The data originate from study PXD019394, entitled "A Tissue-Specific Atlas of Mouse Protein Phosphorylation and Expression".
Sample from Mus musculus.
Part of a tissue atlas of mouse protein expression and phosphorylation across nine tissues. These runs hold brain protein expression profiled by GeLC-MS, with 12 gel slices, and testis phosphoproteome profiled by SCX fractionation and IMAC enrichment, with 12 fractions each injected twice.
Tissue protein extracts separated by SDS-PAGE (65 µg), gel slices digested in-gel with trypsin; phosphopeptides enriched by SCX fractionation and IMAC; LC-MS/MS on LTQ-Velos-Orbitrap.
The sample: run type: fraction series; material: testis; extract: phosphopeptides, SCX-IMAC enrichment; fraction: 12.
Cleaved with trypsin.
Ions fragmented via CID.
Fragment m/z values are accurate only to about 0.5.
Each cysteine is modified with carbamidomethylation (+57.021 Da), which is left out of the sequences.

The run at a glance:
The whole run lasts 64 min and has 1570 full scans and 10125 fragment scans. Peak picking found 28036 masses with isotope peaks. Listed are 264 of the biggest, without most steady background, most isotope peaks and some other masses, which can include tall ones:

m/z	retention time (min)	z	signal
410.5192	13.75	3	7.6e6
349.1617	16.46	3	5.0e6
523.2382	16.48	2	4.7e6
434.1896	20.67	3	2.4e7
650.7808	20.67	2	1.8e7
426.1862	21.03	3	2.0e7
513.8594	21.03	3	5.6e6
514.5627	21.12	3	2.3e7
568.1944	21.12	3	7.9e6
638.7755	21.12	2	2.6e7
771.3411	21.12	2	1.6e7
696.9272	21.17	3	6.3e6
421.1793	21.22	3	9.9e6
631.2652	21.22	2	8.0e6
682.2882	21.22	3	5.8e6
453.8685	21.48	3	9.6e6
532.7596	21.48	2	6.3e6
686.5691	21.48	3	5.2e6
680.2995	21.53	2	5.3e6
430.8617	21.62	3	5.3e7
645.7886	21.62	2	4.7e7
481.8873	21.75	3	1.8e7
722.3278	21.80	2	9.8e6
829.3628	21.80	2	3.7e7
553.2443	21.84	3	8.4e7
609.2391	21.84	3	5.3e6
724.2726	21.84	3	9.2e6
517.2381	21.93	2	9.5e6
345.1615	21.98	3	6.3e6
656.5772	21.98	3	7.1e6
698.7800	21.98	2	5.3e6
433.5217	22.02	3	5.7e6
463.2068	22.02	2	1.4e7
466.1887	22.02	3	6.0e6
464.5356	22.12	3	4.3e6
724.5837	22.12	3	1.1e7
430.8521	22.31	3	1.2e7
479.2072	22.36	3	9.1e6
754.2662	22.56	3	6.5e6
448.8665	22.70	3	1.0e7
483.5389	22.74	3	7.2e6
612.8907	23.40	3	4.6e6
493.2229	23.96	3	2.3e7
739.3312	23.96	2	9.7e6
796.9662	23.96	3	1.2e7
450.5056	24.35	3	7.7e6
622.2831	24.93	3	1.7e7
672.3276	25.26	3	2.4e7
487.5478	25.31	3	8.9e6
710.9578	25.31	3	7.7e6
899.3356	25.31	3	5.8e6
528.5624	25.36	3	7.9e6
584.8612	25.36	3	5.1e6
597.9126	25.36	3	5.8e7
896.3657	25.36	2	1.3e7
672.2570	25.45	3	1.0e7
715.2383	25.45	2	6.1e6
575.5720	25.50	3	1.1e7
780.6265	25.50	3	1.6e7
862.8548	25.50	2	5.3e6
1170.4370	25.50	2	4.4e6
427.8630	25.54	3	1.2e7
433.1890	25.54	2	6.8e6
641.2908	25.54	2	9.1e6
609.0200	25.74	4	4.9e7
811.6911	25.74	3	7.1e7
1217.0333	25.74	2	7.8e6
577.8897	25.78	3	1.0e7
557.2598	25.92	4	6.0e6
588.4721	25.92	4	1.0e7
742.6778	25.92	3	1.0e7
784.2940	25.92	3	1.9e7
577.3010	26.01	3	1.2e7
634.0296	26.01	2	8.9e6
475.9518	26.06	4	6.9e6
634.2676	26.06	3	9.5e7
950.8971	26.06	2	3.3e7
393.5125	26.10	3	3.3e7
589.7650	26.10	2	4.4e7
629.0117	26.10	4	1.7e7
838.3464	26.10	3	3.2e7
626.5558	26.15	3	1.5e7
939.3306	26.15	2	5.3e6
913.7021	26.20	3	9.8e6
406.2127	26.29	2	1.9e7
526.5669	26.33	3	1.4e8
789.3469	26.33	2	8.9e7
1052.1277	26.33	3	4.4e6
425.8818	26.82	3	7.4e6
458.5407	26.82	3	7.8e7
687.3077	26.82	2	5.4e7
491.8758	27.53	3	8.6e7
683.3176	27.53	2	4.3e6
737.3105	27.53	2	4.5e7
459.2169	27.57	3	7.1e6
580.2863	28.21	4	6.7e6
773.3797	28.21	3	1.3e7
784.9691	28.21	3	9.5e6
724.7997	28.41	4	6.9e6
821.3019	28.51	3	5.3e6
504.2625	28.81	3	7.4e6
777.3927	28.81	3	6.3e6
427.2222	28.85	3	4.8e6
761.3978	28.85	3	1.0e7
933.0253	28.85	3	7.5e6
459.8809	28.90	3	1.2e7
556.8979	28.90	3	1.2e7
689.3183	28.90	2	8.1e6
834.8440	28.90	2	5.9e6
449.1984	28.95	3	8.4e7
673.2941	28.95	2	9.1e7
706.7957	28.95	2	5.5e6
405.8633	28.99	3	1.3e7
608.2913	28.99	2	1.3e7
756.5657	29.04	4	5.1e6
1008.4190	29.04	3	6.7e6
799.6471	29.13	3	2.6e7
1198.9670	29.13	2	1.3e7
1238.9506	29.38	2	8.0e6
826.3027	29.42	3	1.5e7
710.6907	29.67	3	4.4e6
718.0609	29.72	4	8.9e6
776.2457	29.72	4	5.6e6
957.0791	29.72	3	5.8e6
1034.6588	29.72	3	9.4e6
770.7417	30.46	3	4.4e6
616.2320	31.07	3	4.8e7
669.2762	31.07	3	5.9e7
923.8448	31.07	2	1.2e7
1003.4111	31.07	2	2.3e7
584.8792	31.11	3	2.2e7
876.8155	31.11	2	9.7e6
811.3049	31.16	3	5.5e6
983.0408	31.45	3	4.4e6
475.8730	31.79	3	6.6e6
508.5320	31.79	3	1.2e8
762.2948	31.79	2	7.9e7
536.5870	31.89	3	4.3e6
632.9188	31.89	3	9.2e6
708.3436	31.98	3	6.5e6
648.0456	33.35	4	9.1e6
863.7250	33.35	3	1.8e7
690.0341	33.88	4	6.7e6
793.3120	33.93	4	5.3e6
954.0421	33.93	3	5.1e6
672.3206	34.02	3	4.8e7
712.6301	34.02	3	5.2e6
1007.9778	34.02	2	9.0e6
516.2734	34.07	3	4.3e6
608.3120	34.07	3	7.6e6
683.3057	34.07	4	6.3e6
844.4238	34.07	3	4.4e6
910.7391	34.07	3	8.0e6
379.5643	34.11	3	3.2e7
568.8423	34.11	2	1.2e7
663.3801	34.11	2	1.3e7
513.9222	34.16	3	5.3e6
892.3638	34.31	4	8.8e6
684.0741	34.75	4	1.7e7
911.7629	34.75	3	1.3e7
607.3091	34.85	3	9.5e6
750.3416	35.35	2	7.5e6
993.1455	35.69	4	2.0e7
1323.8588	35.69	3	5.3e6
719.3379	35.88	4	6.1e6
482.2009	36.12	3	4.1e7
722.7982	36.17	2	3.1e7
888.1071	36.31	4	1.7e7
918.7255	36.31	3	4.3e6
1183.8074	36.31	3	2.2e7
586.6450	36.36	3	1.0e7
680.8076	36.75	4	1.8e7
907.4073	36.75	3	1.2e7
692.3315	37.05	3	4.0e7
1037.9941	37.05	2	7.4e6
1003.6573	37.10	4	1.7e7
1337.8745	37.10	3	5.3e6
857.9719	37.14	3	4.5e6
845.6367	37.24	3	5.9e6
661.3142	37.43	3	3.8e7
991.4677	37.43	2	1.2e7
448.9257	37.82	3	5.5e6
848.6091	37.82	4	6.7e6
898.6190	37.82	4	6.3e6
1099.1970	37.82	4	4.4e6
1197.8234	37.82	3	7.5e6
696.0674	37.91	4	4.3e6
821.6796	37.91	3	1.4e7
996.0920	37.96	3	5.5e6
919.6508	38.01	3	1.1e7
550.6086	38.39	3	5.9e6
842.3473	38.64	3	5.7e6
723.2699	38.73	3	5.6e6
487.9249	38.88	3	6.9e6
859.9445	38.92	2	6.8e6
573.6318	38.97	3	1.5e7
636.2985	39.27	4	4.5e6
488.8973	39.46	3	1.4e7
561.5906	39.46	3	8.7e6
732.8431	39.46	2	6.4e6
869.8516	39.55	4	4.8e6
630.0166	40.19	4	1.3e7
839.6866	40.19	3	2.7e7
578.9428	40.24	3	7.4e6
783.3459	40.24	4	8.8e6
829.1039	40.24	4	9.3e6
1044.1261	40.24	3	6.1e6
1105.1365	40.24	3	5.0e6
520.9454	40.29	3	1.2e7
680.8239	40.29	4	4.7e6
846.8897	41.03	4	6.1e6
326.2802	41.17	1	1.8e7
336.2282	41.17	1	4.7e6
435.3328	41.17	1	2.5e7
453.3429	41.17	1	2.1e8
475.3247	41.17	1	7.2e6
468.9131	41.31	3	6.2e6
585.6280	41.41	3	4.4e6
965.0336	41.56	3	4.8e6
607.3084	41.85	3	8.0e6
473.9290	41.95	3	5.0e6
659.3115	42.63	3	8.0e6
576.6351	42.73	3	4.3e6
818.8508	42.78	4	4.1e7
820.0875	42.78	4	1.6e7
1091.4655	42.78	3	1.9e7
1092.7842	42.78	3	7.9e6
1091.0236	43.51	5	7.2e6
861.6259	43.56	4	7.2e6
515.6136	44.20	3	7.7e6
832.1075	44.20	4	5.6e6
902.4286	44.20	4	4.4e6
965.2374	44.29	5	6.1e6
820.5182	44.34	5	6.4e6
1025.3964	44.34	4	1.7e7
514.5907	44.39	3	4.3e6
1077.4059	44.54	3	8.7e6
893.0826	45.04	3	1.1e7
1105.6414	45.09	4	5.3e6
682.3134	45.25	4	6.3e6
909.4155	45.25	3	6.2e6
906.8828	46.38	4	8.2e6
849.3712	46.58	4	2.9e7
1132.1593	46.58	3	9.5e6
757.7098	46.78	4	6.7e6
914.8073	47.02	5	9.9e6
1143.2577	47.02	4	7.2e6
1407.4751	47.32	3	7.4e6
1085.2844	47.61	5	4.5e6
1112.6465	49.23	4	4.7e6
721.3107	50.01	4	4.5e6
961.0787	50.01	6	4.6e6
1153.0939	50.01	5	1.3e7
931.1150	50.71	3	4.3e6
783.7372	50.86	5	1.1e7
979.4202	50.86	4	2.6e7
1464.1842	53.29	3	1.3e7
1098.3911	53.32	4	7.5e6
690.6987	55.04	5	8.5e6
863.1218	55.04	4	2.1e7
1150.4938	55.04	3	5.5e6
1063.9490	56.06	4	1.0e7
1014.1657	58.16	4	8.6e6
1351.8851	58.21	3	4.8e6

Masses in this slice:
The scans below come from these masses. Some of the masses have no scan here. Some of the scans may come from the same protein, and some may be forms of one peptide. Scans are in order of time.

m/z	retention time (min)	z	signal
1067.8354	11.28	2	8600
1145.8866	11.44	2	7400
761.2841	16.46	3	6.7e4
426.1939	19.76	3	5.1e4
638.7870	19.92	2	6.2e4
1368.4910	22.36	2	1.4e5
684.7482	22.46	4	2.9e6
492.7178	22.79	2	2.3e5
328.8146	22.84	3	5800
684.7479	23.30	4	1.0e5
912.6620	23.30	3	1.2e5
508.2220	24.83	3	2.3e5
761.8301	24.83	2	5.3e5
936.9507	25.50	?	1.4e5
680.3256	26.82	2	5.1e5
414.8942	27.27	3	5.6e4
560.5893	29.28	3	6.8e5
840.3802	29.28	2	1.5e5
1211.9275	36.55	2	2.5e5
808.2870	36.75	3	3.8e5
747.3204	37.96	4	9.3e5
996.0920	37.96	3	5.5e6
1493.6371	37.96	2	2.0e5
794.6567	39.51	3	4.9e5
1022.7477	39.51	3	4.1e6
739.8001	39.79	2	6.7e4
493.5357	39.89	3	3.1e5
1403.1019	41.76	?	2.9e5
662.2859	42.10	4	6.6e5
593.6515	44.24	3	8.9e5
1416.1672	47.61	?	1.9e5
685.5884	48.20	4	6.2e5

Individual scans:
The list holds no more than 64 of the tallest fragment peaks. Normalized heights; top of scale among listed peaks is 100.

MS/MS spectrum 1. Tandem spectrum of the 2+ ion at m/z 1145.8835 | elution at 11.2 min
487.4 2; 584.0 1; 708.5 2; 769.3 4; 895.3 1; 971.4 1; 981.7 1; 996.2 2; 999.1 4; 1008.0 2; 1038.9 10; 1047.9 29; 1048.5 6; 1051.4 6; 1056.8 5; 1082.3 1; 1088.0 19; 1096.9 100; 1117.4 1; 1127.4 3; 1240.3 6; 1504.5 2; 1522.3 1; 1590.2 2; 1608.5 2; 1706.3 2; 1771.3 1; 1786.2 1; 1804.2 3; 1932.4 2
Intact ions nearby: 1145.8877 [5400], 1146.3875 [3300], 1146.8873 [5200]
Proposed peptide: RS(ph)GRQES(ph)DEDSDS(ph)DQPSR
Confidence: very low, 35%
Other possibilities: RSGRQES(ph)DEDS(ph)DS(ph)DQPSR [very low, 20%]; RS(ph)GRQESDEDS(ph)DS(ph)DQPSR [very low, 10%]; RS(ph)GRQES(ph)DEDS(ph)DSDQPSR [very low, 10%]
Same sequence; the site is what is uncertain.
Annotated peaks under the best match:
y6 769.3
a8 1048.5
p-H3PO4(2+) 1096.9
y10-H3PO4 1117.4
y13-H2O 1608.5
b14-H3PO4 1706.3
b14 1804.2
b15 1932.4

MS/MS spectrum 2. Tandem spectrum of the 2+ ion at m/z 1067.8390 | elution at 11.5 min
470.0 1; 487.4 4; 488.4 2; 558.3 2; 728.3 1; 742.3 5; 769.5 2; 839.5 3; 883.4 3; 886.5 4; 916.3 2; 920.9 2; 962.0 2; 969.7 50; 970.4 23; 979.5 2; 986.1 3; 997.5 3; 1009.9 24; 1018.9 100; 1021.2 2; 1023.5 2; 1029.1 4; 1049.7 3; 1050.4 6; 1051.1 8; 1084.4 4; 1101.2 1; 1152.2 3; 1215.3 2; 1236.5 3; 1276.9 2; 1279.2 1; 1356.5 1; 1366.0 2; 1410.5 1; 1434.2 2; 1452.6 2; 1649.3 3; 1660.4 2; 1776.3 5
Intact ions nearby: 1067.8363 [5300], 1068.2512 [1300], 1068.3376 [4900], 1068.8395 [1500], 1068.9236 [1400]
Proposed peptide: SGRQES(ph)DEDS(ph)DS(ph)DQPSR
Confidence: medium, 80%
Other possibilities: S(ph)GRQESDEDS(ph)DS(ph)DQPSR [very low, 15%]
Same sequence; the site is what is uncertain.
Annotated peaks under the best match:
y4 487.4
y4 isotope 488.4
b5 558.3
b7-H3PO4 742.3
b9-H3PO4 986.1
p-H3PO4(2+) 1018.9
y8 1051.1
b9 1084.4
b14 1776.3

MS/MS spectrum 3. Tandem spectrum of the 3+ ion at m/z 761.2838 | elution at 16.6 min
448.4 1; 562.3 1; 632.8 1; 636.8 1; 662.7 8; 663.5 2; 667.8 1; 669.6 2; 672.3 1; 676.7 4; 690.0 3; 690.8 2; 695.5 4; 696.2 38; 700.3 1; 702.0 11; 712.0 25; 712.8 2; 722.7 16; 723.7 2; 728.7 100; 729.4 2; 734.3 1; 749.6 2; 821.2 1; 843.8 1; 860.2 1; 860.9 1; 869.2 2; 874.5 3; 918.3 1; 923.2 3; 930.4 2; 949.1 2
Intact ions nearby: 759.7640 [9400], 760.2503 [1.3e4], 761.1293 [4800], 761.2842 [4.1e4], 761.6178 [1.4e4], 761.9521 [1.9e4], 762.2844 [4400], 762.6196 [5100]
Proposed peptide: LRS(ph)PS(ph)NDS(ph)AHRSGDDQGSR
Confidence: low, 45%
Other possibilities: LRS(ph)PS(ph)NDSAHRS(ph)GDDQGSR [very low, 25%]; LRS(ph)PSNDS(ph)AHRS(ph)GDDQGSR [very low, 10%]
Same sequence; the site is what is uncertain.
Annotated peaks under the best match:
y12(2+) 676.7
b11-NH3(2+) or b11-H2O(2+) 722.7
p-H3PO4(3+) 728.7
y16-H3PO4(2+) 874.5
y16(2+) 923.2

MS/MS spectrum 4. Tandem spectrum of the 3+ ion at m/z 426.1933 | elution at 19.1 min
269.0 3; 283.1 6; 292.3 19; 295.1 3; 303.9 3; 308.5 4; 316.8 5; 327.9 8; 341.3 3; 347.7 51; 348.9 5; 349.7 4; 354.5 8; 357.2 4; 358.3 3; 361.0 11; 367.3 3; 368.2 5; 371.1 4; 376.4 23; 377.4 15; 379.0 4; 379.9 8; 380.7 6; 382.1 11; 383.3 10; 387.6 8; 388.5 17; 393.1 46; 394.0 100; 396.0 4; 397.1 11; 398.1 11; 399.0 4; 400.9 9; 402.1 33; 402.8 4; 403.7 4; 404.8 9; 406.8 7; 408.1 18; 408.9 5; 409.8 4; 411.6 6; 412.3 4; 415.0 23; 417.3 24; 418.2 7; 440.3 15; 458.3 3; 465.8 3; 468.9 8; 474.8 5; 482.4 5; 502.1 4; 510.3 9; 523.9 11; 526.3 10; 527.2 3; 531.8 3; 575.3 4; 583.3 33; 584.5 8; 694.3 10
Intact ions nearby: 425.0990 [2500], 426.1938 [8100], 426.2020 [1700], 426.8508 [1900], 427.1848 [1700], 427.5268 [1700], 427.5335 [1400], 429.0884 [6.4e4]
Proposed peptide: SRGPAGGPDGT(ph)PK
Confidence: fairly high, 85%
Annotated peaks:
b7(2+) 292.3
y6(2+) 347.7
y7(2+) 376.4
b4 or b9(2+) 398.1
y8(2+) 404.8
y3-NH3 408.1
y9(2+) 440.3
b6 526.3
b6 isotope 527.2
b7 583.3
b7 isotope 584.5
y6 694.3

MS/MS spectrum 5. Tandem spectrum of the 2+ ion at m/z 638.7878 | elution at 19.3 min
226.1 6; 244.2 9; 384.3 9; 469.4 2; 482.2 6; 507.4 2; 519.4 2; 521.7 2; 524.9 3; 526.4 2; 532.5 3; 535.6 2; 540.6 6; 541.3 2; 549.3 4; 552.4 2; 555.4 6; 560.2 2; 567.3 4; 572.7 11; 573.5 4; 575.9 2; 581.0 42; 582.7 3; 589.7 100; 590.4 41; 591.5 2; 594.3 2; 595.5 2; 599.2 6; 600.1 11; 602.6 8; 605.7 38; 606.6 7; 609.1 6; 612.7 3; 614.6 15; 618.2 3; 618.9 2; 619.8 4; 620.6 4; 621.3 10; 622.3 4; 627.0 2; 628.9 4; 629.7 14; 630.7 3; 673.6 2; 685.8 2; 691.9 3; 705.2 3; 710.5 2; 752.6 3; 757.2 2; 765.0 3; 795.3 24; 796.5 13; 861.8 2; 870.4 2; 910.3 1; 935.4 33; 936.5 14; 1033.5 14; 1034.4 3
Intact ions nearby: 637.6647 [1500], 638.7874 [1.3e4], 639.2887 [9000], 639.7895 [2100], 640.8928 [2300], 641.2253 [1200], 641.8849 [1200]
Proposed peptide: SRGPAGGPDGT(ph)PK
Confidence: fairly high, 95%
Annotated peaks:
y2 or b2 244.2
y4-H3PO4 384.3
y4 482.2
b6 526.4
p-H3PO4(2+) 589.7
p-H2O(2+) 629.7
b9 795.3
b9 isotope 796.5
y11-H3PO4 or b11-H3PO4 935.4
y11 or b11 1033.5

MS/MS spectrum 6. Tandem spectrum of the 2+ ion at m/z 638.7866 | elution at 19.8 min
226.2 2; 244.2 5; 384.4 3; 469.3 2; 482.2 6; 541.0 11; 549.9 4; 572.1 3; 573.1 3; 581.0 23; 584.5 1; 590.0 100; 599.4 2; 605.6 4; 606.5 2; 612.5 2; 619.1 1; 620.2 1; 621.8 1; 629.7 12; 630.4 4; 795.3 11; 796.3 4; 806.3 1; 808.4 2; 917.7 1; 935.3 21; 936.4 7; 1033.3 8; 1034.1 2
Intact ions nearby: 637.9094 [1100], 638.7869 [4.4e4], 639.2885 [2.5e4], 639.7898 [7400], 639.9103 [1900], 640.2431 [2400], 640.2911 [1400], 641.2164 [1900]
Proposed peptide: SRGPAGGPDGT(ph)PK
Confidence: fairly high, 90%
Annotated peaks:
y4-H3PO4 384.4
b5 469.3
y4 482.2
p-H3PO4(2+) 590.0
p-H2O(2+) 629.7
b9 795.3
b9 isotope 796.3
y11-H3PO4 or b11-H3PO4 935.3

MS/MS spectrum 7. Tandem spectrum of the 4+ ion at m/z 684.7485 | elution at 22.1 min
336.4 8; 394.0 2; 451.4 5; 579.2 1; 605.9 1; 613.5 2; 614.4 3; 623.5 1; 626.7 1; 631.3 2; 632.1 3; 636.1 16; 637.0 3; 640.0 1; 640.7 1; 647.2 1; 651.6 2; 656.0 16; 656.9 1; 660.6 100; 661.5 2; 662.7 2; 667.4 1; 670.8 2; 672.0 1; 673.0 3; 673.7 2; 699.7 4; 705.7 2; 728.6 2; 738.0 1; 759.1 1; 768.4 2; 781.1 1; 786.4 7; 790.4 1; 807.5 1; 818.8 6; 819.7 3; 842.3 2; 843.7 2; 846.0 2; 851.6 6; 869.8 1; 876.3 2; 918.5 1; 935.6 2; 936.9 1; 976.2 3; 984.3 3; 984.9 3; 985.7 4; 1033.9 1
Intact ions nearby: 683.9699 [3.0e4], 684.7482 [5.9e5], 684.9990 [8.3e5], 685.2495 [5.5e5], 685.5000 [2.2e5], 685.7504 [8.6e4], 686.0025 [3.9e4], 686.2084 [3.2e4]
Proposed peptide: IADEGHPRNS(ph)NS(ph)DS(ph)DDDERPNR
Confidence: medium, 80%
Annotated peaks:
y5(2+) 336.4
y7(2+) 451.4
b11(2+) 636.1
p-H3PO4(4+) 660.6
b13-H3PO4(2+) 728.6
y6 786.4
b8 876.3
b17-H3PO4(2+) 984.3

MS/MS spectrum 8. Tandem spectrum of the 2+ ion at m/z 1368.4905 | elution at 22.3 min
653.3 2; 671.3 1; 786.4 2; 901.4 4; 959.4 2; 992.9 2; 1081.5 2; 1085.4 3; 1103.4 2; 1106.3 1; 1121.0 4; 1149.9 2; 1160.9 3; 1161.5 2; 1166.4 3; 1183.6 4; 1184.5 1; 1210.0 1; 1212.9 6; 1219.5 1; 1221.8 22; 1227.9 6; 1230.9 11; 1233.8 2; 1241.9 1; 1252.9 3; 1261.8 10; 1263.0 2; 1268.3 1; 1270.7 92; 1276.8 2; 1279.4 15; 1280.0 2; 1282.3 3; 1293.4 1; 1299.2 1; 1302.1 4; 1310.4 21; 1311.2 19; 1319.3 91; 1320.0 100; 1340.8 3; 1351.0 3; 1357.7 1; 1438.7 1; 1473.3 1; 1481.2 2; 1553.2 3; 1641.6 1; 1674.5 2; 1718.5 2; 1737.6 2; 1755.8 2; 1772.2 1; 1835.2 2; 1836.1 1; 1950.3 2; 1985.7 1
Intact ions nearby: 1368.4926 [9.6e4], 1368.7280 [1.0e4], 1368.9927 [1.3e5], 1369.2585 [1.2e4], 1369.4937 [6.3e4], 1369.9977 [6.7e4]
Proposed peptide: IADEGHPRNS(ph)NS(ph)DS(ph)DDDERPNR
Confidence: medium, 70%
Annotated peaks:
y5-H2O 653.3
y6 786.4
y7 901.4
y9-H3PO4 1085.4
y9-NH3 1166.4
y9 1183.6
y9 isotope 1184.5
y20(2+) 1276.8
p-H3PO4(2+) 1320.0
b12-H3PO4 1340.8
b15-H3PO4 1737.6

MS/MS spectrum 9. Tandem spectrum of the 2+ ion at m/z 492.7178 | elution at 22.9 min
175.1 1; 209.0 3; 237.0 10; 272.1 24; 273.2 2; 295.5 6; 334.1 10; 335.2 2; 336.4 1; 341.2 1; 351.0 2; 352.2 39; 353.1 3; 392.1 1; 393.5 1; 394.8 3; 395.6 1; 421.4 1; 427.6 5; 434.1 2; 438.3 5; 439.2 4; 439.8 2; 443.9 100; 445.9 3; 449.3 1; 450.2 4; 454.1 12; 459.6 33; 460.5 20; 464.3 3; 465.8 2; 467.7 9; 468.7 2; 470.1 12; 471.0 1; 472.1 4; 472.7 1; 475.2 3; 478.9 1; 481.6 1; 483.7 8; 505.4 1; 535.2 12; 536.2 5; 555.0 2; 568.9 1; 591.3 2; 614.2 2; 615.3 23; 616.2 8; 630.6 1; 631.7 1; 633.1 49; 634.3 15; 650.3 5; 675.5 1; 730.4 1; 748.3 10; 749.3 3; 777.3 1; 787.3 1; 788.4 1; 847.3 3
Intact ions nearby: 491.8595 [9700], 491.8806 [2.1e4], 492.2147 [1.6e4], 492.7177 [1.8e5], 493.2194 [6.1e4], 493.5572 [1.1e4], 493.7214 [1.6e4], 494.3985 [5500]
Proposed peptide: HVDPPS(ph)PR
Confidence: high, 99%
Annotated peaks:
b2 237.0
y2 272.1
b3-H2O 334.1
y3-H3PO4 341.2
b3 352.2
b3 isotope 353.1
y4-H3PO4 438.3
y3 439.2
p-H3PO4(2+) 443.9
p-H2O(2+) 483.7
y5-H3PO4 535.2
b6-H3PO4 or y5-H2O 615.3
y5 633.1
y5 isotope 634.3
y6-H3PO4 650.3
y6 748.3
y7 847.3

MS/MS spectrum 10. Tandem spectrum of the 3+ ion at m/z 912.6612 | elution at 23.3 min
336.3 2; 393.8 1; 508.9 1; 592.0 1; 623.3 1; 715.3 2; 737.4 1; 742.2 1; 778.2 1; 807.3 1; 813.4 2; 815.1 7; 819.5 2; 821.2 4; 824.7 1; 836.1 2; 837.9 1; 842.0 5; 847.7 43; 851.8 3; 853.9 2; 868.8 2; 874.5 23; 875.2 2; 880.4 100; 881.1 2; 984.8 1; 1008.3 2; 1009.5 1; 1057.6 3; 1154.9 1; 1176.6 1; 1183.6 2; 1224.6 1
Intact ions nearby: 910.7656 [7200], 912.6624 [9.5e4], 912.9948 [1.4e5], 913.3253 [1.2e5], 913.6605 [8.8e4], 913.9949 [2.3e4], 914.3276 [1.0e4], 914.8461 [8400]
Proposed peptide: IADEGHPRNS(ph)NS(ph)DS(ph)DDDERPNR
Confidence: fairly high, 85%
Annotated peaks:
y5(2+) 336.3
b14-H2O(2+) 851.8
y21(3+) 875.2
p-H3PO4(3+) 880.4
y16(2+) 1057.6

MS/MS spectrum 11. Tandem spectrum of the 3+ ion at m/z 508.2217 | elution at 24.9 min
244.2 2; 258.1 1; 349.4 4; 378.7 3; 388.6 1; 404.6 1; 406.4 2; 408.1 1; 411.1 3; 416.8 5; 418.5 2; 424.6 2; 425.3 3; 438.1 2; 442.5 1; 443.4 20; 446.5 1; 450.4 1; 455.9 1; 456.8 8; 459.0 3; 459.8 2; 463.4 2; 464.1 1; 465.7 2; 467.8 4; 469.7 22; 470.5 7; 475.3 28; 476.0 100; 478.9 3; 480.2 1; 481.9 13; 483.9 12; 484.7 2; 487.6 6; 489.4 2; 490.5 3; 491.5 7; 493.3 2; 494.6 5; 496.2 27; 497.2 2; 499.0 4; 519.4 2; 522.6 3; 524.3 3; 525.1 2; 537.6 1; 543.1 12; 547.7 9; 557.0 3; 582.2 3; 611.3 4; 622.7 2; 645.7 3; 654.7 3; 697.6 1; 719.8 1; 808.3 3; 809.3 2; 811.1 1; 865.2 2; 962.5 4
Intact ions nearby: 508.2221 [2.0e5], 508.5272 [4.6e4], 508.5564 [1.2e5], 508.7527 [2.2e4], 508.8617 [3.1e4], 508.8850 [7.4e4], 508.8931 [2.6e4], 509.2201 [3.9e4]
Proposed peptide: HSSSSGPGNTSIS(ph)PK
Confidence: fairly high, 90%
Other possibilities: HSSSSGPGNTS(ph)ISPK [very low, 10%]
Same sequence; the site is what is uncertain.
Annotated peaks under the best match:
b8(2+) 349.4
y3 411.1
b10(2+) 456.8
p-H3PO4(3+) 476.0
y9-H2O(2+) 481.9
y10(2+) 519.4
y4 524.3
b6 543.1
b12-H2O(2+) 547.7
y5 611.3

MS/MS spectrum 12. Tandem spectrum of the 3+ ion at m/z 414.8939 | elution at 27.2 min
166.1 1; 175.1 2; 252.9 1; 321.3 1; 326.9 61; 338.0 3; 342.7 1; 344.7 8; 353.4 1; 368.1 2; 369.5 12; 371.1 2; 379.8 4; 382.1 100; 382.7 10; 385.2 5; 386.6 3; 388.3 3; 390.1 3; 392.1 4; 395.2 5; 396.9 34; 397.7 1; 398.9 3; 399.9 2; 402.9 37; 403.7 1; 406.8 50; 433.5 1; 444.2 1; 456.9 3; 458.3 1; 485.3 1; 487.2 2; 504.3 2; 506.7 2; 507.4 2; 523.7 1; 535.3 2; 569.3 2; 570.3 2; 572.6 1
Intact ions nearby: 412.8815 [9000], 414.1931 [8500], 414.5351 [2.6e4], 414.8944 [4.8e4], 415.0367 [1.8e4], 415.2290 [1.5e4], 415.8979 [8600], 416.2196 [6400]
Proposed peptide: ATGDPTLLELGR
Confidence: fairly high, 90%
Annotated peaks:
y1 175.1
b8(2+) 385.2
y9(2+) 507.4
y5-NH3 570.3

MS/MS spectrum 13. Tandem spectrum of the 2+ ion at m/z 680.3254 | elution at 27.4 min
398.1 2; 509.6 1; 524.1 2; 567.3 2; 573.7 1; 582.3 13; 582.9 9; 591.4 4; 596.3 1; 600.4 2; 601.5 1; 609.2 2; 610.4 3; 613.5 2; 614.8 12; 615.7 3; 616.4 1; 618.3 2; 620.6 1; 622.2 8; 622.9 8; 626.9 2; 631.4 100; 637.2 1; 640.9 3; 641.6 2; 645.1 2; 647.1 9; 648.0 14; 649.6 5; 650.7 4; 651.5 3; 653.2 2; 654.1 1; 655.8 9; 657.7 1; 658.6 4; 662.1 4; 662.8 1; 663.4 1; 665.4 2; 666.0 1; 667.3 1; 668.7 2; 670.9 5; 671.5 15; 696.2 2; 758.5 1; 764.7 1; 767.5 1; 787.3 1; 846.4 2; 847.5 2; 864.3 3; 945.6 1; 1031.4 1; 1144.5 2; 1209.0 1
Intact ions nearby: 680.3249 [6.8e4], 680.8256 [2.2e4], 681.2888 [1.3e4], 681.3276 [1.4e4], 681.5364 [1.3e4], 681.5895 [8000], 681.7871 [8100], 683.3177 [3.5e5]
Proposed peptide: SKLS(ph)PS(ph)PSLRK
Confidence: fairly high, 85%
Other possibilities: SKLS(ph)PSPS(ph)LRK [very low, 10%]
Same sequence; the site is what is uncertain.
Annotated peaks under the best match:
b4-H3PO4 398.1
y5-H2O 582.3
y5 600.4
p-H3PO4(2+) 631.4
b6-H3PO4 662.1
p-H2O(2+) 671.5
y7 864.3

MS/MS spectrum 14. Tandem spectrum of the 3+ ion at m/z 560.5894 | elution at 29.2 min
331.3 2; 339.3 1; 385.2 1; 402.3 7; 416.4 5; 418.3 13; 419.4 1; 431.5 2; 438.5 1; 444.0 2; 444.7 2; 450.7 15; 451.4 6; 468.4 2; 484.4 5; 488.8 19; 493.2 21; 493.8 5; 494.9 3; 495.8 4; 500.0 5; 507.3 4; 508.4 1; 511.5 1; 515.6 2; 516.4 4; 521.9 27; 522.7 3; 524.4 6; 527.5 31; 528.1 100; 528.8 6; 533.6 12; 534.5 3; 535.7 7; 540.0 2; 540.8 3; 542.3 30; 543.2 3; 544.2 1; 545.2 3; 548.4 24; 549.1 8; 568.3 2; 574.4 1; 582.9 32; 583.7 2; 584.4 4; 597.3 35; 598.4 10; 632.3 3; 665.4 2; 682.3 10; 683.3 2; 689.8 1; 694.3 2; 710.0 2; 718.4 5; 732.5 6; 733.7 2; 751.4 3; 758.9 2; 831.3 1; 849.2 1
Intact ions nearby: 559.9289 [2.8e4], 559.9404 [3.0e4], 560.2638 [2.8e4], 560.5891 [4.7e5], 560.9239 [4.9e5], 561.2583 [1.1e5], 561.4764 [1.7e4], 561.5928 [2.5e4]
Proposed peptide: VRLVEPHS(ph)PS(ph)PSSK
Confidence: fairly high, 95%
Annotated peaks:
y4 418.3
y4 isotope 419.4
y8-H3PO4(2+) 444.7
b8-H3PO4(2+) 450.7
b4 468.4
y9-H3PO4(2+) 493.2
p-H3PO4(3+) 528.1
y9(2+) 542.3
b9(2+) 548.4
b10-H3PO4(2+) 582.9
b5 597.3
b5 isotope 598.4
y6 682.3
y6 isotope 683.3
b13-H3PO4(2+) 718.4
y7-H3PO4 751.4

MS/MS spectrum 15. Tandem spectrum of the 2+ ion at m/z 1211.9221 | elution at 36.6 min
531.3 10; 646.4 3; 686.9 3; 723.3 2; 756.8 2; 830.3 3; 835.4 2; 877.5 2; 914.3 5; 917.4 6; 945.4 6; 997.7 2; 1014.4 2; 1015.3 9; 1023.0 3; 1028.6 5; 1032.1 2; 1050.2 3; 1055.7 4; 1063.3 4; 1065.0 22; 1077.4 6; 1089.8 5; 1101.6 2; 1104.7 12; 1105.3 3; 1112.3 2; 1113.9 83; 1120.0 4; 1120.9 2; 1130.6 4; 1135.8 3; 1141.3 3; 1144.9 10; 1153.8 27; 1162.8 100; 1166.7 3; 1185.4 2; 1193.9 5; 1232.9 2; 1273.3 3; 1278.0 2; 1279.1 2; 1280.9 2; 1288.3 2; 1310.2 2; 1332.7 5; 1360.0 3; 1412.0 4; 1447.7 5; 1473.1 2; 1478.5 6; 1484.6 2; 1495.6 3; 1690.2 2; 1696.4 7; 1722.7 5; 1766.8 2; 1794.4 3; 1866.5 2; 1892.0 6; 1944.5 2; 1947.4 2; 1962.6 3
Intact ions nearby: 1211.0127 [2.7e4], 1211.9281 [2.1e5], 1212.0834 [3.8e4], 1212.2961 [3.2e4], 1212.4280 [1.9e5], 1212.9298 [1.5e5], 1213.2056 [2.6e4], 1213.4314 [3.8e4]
Proposed peptide: AKGGEEEEDT(ph)S(ph)DS(ph)DSDGLTLK
Confidence: medium, 70%
Other possibilities: AKGGEEEEDT(ph)S(ph)DSDS(ph)DGLTLK [very low, 20%]
Same sequence; the site is what is uncertain.
Annotated peaks under the best match:
y5 531.3
y6 646.4
b8 830.3
y15-H3PO4(2+) 877.5
b9 945.4
y9 1015.3
b10-H3PO4 1028.6
y10 1130.6
p-H3PO4(2+) 1162.8
y12 1478.5
y13-H3PO4 1495.6
y14 1722.7
b16-H3PO4 1794.4
y16-H2O 1962.6

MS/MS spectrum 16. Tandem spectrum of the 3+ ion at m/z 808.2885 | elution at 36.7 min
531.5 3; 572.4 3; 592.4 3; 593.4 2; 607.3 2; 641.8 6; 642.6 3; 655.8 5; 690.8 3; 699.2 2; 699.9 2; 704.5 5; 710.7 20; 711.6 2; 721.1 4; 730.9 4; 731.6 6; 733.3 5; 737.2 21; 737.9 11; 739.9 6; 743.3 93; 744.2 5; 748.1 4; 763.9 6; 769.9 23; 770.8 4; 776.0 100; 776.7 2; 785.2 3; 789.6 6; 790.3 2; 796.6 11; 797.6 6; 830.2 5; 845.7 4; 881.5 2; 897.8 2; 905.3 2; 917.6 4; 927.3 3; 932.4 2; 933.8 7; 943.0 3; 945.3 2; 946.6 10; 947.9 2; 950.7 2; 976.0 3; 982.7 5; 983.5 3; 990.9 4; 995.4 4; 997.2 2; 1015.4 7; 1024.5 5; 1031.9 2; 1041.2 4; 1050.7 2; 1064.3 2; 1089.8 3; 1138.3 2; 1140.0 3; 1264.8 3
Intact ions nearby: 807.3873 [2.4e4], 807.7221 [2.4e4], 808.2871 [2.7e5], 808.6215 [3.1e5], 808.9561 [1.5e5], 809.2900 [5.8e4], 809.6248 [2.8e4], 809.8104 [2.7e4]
Proposed peptide: AKGGEEEEDT(ph)S(ph)DS(ph)DSDGLTLK
Confidence: medium, 75%
Other possibilities: AKGGEEEEDT(ph)S(ph)DSDS(ph)DGLTLK [very low, 10%]
Same sequence; the site is what is uncertain.
Annotated peaks under the best match:
b12-H3PO4(2+) 655.8
y7 733.3
p-H3PO4(3+) 776.0
b14-H3PO4(2+) 796.6
b8 830.2
b14(2+) 845.7
b16-H3PO4(2+) 897.8
b16(2+) 946.6
b18-H3PO4(2+) 982.7
y16(2+) 990.9
y9 1015.4
b20-H3PO4(2+) 1089.8

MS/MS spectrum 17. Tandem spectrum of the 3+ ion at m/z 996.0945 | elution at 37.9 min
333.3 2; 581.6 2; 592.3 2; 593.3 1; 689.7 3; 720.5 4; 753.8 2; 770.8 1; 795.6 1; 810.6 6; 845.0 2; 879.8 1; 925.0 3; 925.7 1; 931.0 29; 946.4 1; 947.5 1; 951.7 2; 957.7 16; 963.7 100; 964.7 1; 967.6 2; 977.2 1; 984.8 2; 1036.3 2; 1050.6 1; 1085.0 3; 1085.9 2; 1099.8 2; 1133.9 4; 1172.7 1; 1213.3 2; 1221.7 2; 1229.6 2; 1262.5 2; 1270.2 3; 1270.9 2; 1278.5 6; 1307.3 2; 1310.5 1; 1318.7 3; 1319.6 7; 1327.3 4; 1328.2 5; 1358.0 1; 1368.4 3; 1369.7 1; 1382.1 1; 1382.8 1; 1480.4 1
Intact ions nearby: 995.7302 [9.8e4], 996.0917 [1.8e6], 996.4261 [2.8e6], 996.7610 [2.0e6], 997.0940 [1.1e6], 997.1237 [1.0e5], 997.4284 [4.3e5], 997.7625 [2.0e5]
Proposed peptide: HIVNGAKPNTESEEIS(ph)S(ph)EDDELVGEK
Confidence: fairly high, 95%
Annotated peaks:
b11(2+) 581.6
b13(2+) 689.7
b7 720.5
b14(2+) 753.8
b15(2+) 810.6
p-H3PO4(3+) 963.7
y19-H3PO4(2+) 1085.0
b19(2+) 1099.8
y19(2+) 1133.9
y23-H3PO4(2+) 1270.2
b23-H3PO4(2+) 1278.5
b23-H2O(2+) 1318.7
y24(2+) 1368.4

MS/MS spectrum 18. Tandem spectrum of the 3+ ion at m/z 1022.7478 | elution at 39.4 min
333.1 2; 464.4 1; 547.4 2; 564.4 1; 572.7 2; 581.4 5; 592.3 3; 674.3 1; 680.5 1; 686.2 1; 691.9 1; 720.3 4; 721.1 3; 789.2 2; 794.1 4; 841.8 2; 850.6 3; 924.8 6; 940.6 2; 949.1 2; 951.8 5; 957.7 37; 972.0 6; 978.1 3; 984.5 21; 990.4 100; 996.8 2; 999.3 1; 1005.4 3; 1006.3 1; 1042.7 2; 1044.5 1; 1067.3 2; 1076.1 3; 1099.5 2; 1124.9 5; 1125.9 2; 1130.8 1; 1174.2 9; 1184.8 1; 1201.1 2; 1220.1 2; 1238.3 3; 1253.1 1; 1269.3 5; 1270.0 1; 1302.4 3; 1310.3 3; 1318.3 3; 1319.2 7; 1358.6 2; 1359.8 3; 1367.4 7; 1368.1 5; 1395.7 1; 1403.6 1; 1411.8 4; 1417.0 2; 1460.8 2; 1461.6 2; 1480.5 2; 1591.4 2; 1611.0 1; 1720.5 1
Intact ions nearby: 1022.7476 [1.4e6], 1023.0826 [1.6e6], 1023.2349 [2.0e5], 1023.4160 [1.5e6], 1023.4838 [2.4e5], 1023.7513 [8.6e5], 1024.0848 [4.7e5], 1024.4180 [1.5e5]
Relative to scan 17, the neutral mass is about 79.96 Da heavier. Recurring here: that scan's b11(2+). Moved by the same mass, divided by the ion's charge: that scan's b14(2+) to 794.1, b15(2+) to 850.6, y19(2+) to 1174.2.
Proposed peptide: HIVNGAKPNTES(ph)EEIS(ph)S(ph)EDDELVGEK
Confidence: medium, 75%
Other possibilities: HIVNGAKPNT(ph)ESEEIS(ph)S(ph)EDDELVGEK [very low, 20%]
Same sequence; the site is what is uncertain.
Annotated peaks under the best match:
y3 333.1
b11(2+) 581.4
b6 592.3
b14(2+) 794.1
b15(2+) 850.6
b16-H2O(2+) 924.8
p-H3PO4(3+) 990.4
y19-H3PO4(2+) 1124.9
y19(2+) 1174.2
y20(2+) 1238.3
y22(2+) 1302.4
b23-H2O(2+) 1358.6
y11 1367.4
b25-H3PO4(2+) 1411.8
y12 1480.5

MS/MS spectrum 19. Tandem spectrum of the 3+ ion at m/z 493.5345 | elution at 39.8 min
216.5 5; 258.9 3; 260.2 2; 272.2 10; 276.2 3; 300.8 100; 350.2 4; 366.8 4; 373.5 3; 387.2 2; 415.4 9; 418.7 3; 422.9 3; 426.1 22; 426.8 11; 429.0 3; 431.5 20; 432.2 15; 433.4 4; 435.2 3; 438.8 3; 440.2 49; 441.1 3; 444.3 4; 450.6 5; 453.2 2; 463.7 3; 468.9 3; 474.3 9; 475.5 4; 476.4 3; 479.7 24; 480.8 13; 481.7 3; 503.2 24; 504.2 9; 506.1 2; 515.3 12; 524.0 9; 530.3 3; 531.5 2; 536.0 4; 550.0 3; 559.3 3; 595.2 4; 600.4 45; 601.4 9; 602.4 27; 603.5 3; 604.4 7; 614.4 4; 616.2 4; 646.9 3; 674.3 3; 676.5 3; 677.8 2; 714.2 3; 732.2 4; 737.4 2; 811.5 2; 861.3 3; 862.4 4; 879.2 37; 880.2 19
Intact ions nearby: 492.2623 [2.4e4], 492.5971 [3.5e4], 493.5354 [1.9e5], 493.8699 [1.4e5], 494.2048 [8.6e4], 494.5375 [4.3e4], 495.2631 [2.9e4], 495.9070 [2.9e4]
Proposed peptide: DCGHFDFPACPR
Confidence: high, 99%
Annotated peaks:
y2 272.2
b2 276.2
y5(2+) 300.8
b6(2+) 366.8
y3 432.2
y3 isotope 433.4
b7(2+) 440.2
b8-H2O(2+) 479.7
y4 503.2
y4 isotope 504.2
b9-H2O(2+) 515.3
b9(2+) 524.0
y5 600.4
y5 isotope 601.4
y10(2+) 602.4
b6-H2O 714.2
b6 732.2
b7-H2O 861.3
y7 862.4
b7 879.2
b7 isotope 880.2

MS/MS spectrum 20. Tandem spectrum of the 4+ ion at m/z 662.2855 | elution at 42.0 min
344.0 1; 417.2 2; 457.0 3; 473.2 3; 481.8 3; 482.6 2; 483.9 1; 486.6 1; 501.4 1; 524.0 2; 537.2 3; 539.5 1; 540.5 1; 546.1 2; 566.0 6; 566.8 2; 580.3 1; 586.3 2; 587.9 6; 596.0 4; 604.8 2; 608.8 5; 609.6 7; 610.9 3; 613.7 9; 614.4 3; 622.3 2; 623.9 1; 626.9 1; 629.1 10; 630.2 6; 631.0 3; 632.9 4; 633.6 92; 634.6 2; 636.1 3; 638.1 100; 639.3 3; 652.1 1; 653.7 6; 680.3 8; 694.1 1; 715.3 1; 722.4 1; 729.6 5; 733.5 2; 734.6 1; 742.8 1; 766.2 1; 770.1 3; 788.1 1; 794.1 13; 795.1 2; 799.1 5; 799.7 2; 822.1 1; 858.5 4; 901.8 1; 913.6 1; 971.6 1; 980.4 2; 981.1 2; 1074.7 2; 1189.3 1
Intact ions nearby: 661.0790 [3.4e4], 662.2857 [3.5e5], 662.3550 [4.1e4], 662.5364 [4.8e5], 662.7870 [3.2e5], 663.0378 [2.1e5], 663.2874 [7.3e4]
Proposed peptide: DHS(ph)S(ph)QSEEEVVEGEKEVEALKK
Confidence: low, 40%
Other possibilities: DHS(ph)SQS(ph)EEEVVEGEKEVEALKK [very low, 30%]; DHSS(ph)QS(ph)EEEVVEGEKEVEALKK [very low, 30%]
Same sequence; the site is what is uncertain.
Annotated peaks under the best match:
b7-H3PO4(2+) 417.2
b8-H3PO4(2+) 481.8
b9-H3PO4(2+) 546.1
y10(2+) 566.0
b10-H3PO4(2+) 596.0
p-H3PO4(4+) 638.1
y13(2+) 729.6
y14(2+) 794.1
y15(2+) 858.5
b17-H3PO4(2+) 981.1

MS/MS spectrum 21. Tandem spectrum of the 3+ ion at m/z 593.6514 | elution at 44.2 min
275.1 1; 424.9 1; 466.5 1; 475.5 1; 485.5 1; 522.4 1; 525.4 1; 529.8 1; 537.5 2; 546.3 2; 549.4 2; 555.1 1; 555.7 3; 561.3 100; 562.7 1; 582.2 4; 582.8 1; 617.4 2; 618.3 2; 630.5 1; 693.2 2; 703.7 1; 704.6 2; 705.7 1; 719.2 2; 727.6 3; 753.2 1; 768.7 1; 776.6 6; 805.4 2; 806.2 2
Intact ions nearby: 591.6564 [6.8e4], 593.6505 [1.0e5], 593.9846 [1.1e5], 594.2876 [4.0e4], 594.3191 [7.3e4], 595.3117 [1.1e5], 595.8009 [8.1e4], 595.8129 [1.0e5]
Proposed peptide: VQS(ph)AEKLAAALAAAEKK
Confidence: high, 99%
Annotated peaks:
p-H3PO4(3+) 561.3
b11(2+) 582.2
y15-H3PO4(2+) 727.6
y15(2+) 776.6

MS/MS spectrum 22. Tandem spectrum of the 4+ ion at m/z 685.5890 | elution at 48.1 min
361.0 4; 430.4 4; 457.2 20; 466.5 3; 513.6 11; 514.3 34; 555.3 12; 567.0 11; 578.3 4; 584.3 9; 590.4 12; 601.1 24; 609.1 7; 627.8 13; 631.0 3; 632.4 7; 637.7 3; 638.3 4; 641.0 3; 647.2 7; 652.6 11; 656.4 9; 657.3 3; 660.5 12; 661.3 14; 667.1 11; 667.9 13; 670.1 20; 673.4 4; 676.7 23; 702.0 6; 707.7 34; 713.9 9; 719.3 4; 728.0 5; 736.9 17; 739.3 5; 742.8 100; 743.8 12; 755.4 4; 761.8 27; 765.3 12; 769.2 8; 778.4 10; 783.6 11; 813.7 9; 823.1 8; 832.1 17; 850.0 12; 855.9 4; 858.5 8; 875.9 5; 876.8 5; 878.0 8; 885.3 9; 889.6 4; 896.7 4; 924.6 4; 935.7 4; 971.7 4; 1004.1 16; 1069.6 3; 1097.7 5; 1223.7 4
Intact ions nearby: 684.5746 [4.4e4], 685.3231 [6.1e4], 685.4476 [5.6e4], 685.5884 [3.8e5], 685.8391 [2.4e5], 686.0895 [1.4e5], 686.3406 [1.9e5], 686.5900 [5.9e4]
Proposed peptide: GSQHS(ph)PTRPAAAAATAAAALGSLSGPGGAR
Confidence: low, 55%
Other possibilities: GSQHSPTRPAAAAAT(ph)AAAALGSLSGPGGAR [very low, 25%]; GS(ph)QHSPTRPAAAAATAAAALGSLSGPGGAR [very low, 15%]; GSQHSPT(ph)RPAAAAATAAAALGSLSGPGGAR [very low, 5%]
Same sequence; the site is what is uncertain.
Annotated peaks under the best match:
y5 457.2
y6 514.3
b19(3+) 590.4
y7 601.1
p-H3PO4(4+) 661.3
b23-H2O(3+) 707.7
b15(2+) or b24(3+) 742.8
b25(3+) or b26-H3PO4(3+) 761.8
b17-H3PO4(2+) 765.3
b16(2+) 778.4
b17(2+) 813.7
b28(3+) 832.1
y10 858.5
b19(2+) 885.3
y11 971.7

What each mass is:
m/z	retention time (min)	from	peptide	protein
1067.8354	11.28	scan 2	SGRQES(ph)DEDS(ph)DS(ph)DQPSR (site uncertain)	Ctr9
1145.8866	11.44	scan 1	RS(ph)GRQES(ph)DEDSDS(ph)DQPSR (only a guess)	Ctr9, if the peptide is right
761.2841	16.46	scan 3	LRS(ph)PS(ph)NDS(ph)AHRSGDDQGSR (only a guess)	Zc3h13, if the peptide is right
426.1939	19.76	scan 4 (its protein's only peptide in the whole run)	SRGPAGGPDGT(ph)PK	Zcwpw1 (rests on one peptide)
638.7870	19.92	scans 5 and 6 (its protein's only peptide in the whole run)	SRGPAGGPDGT(ph)PK	Zcwpw1 (rests on one peptide)
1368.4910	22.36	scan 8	IADEGHPRNS(ph)NS(ph)DS(ph)DDDERPNR (uncertain)	Ctr9, if the peptide is right
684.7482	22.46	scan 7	IADEGHPRNS(ph)NS(ph)DS(ph)DDDERPNR (uncertain)	Ctr9, if the peptide is right
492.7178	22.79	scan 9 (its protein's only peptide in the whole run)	HVDPPS(ph)PR	Spata6 (rests on one peptide)
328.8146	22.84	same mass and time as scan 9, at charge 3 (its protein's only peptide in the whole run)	HVDPPS(ph)PR	Spata6 (rests on one peptide)
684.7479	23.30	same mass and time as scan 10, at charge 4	IADEGHPRNS(ph)NS(ph)DS(ph)DDDERPNR	Ctr9
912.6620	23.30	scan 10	IADEGHPRNS(ph)NS(ph)DS(ph)DDDERPNR	Ctr9
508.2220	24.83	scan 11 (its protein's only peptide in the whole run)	HSSSSGPGNTSIS(ph)PK (site uncertain)	Chfr (rests on one peptide)
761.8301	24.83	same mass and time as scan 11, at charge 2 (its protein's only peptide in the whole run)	HSSSSGPGNTSIS(ph)PK (site uncertain)	Chfr (rests on one peptide)
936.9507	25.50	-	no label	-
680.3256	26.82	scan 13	SKLS(ph)PS(ph)PSLRK (site uncertain)	Zc3h13
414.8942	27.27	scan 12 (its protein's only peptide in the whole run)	ATGDPTLLELGR	Edem2 (rests on one peptide)
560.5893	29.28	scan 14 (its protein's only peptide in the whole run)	VRLVEPHS(ph)PS(ph)PSSK	Znf609 (rests on one peptide)
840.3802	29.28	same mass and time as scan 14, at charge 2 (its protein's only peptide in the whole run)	VRLVEPHS(ph)PS(ph)PSSK	Znf609 (rests on one peptide)
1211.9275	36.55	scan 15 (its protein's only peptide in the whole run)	AKGGEEEEDT(ph)S(ph)DS(ph)DSDGLTLK (site uncertain)	Dido1 (rests on one peptide)
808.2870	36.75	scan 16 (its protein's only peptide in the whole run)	AKGGEEEEDT(ph)S(ph)DS(ph)DSDGLTLK (site uncertain)	Dido1 (rests on one peptide)
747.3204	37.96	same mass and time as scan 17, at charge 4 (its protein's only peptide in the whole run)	HIVNGAKPNTESEEIS(ph)S(ph)EDDELVGEK	Aatf (rests on one peptide)
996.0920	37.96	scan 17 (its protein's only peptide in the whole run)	HIVNGAKPNTESEEIS(ph)S(ph)EDDELVGEK	Aatf (rests on one peptide)
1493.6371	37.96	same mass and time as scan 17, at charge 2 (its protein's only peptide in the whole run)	HIVNGAKPNTESEEIS(ph)S(ph)EDDELVGEK	Aatf (rests on one peptide)
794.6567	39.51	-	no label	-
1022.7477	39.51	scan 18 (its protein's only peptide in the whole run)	HIVNGAKPNTES(ph)EEIS(ph)S(ph)EDDELVGEK (site uncertain)	Aatf (rests on one peptide)
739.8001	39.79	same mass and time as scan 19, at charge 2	DCGHFDFPACPR	Spink2
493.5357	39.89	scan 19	DCGHFDFPACPR	Spink2
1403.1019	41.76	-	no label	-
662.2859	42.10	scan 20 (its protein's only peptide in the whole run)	DHS(ph)S(ph)QSEEEVVEGEKEVEALKK (site uncertain)	Bnip3l (rests on one peptide)
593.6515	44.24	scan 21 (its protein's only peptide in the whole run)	VQS(ph)AEKLAAALAAAEKK	Mast2 (rests on one peptide)
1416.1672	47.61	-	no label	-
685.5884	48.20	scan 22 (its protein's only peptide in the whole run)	GSQHS(ph)PTRPAAAAATAAAALGSLSGPGGAR (site uncertain)	a variant or close relative of Glcci1 (rests on one peptide)

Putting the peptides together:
- Scans 2 and 10: 2 peptides of RNA polymerase-associated protein CTR9 homolog (Ctr9, Q62018). These scans cover residues 1028-1049 and 1074-1090 of its 1173 residues. Scans 1, 7 and 8 may belong here too.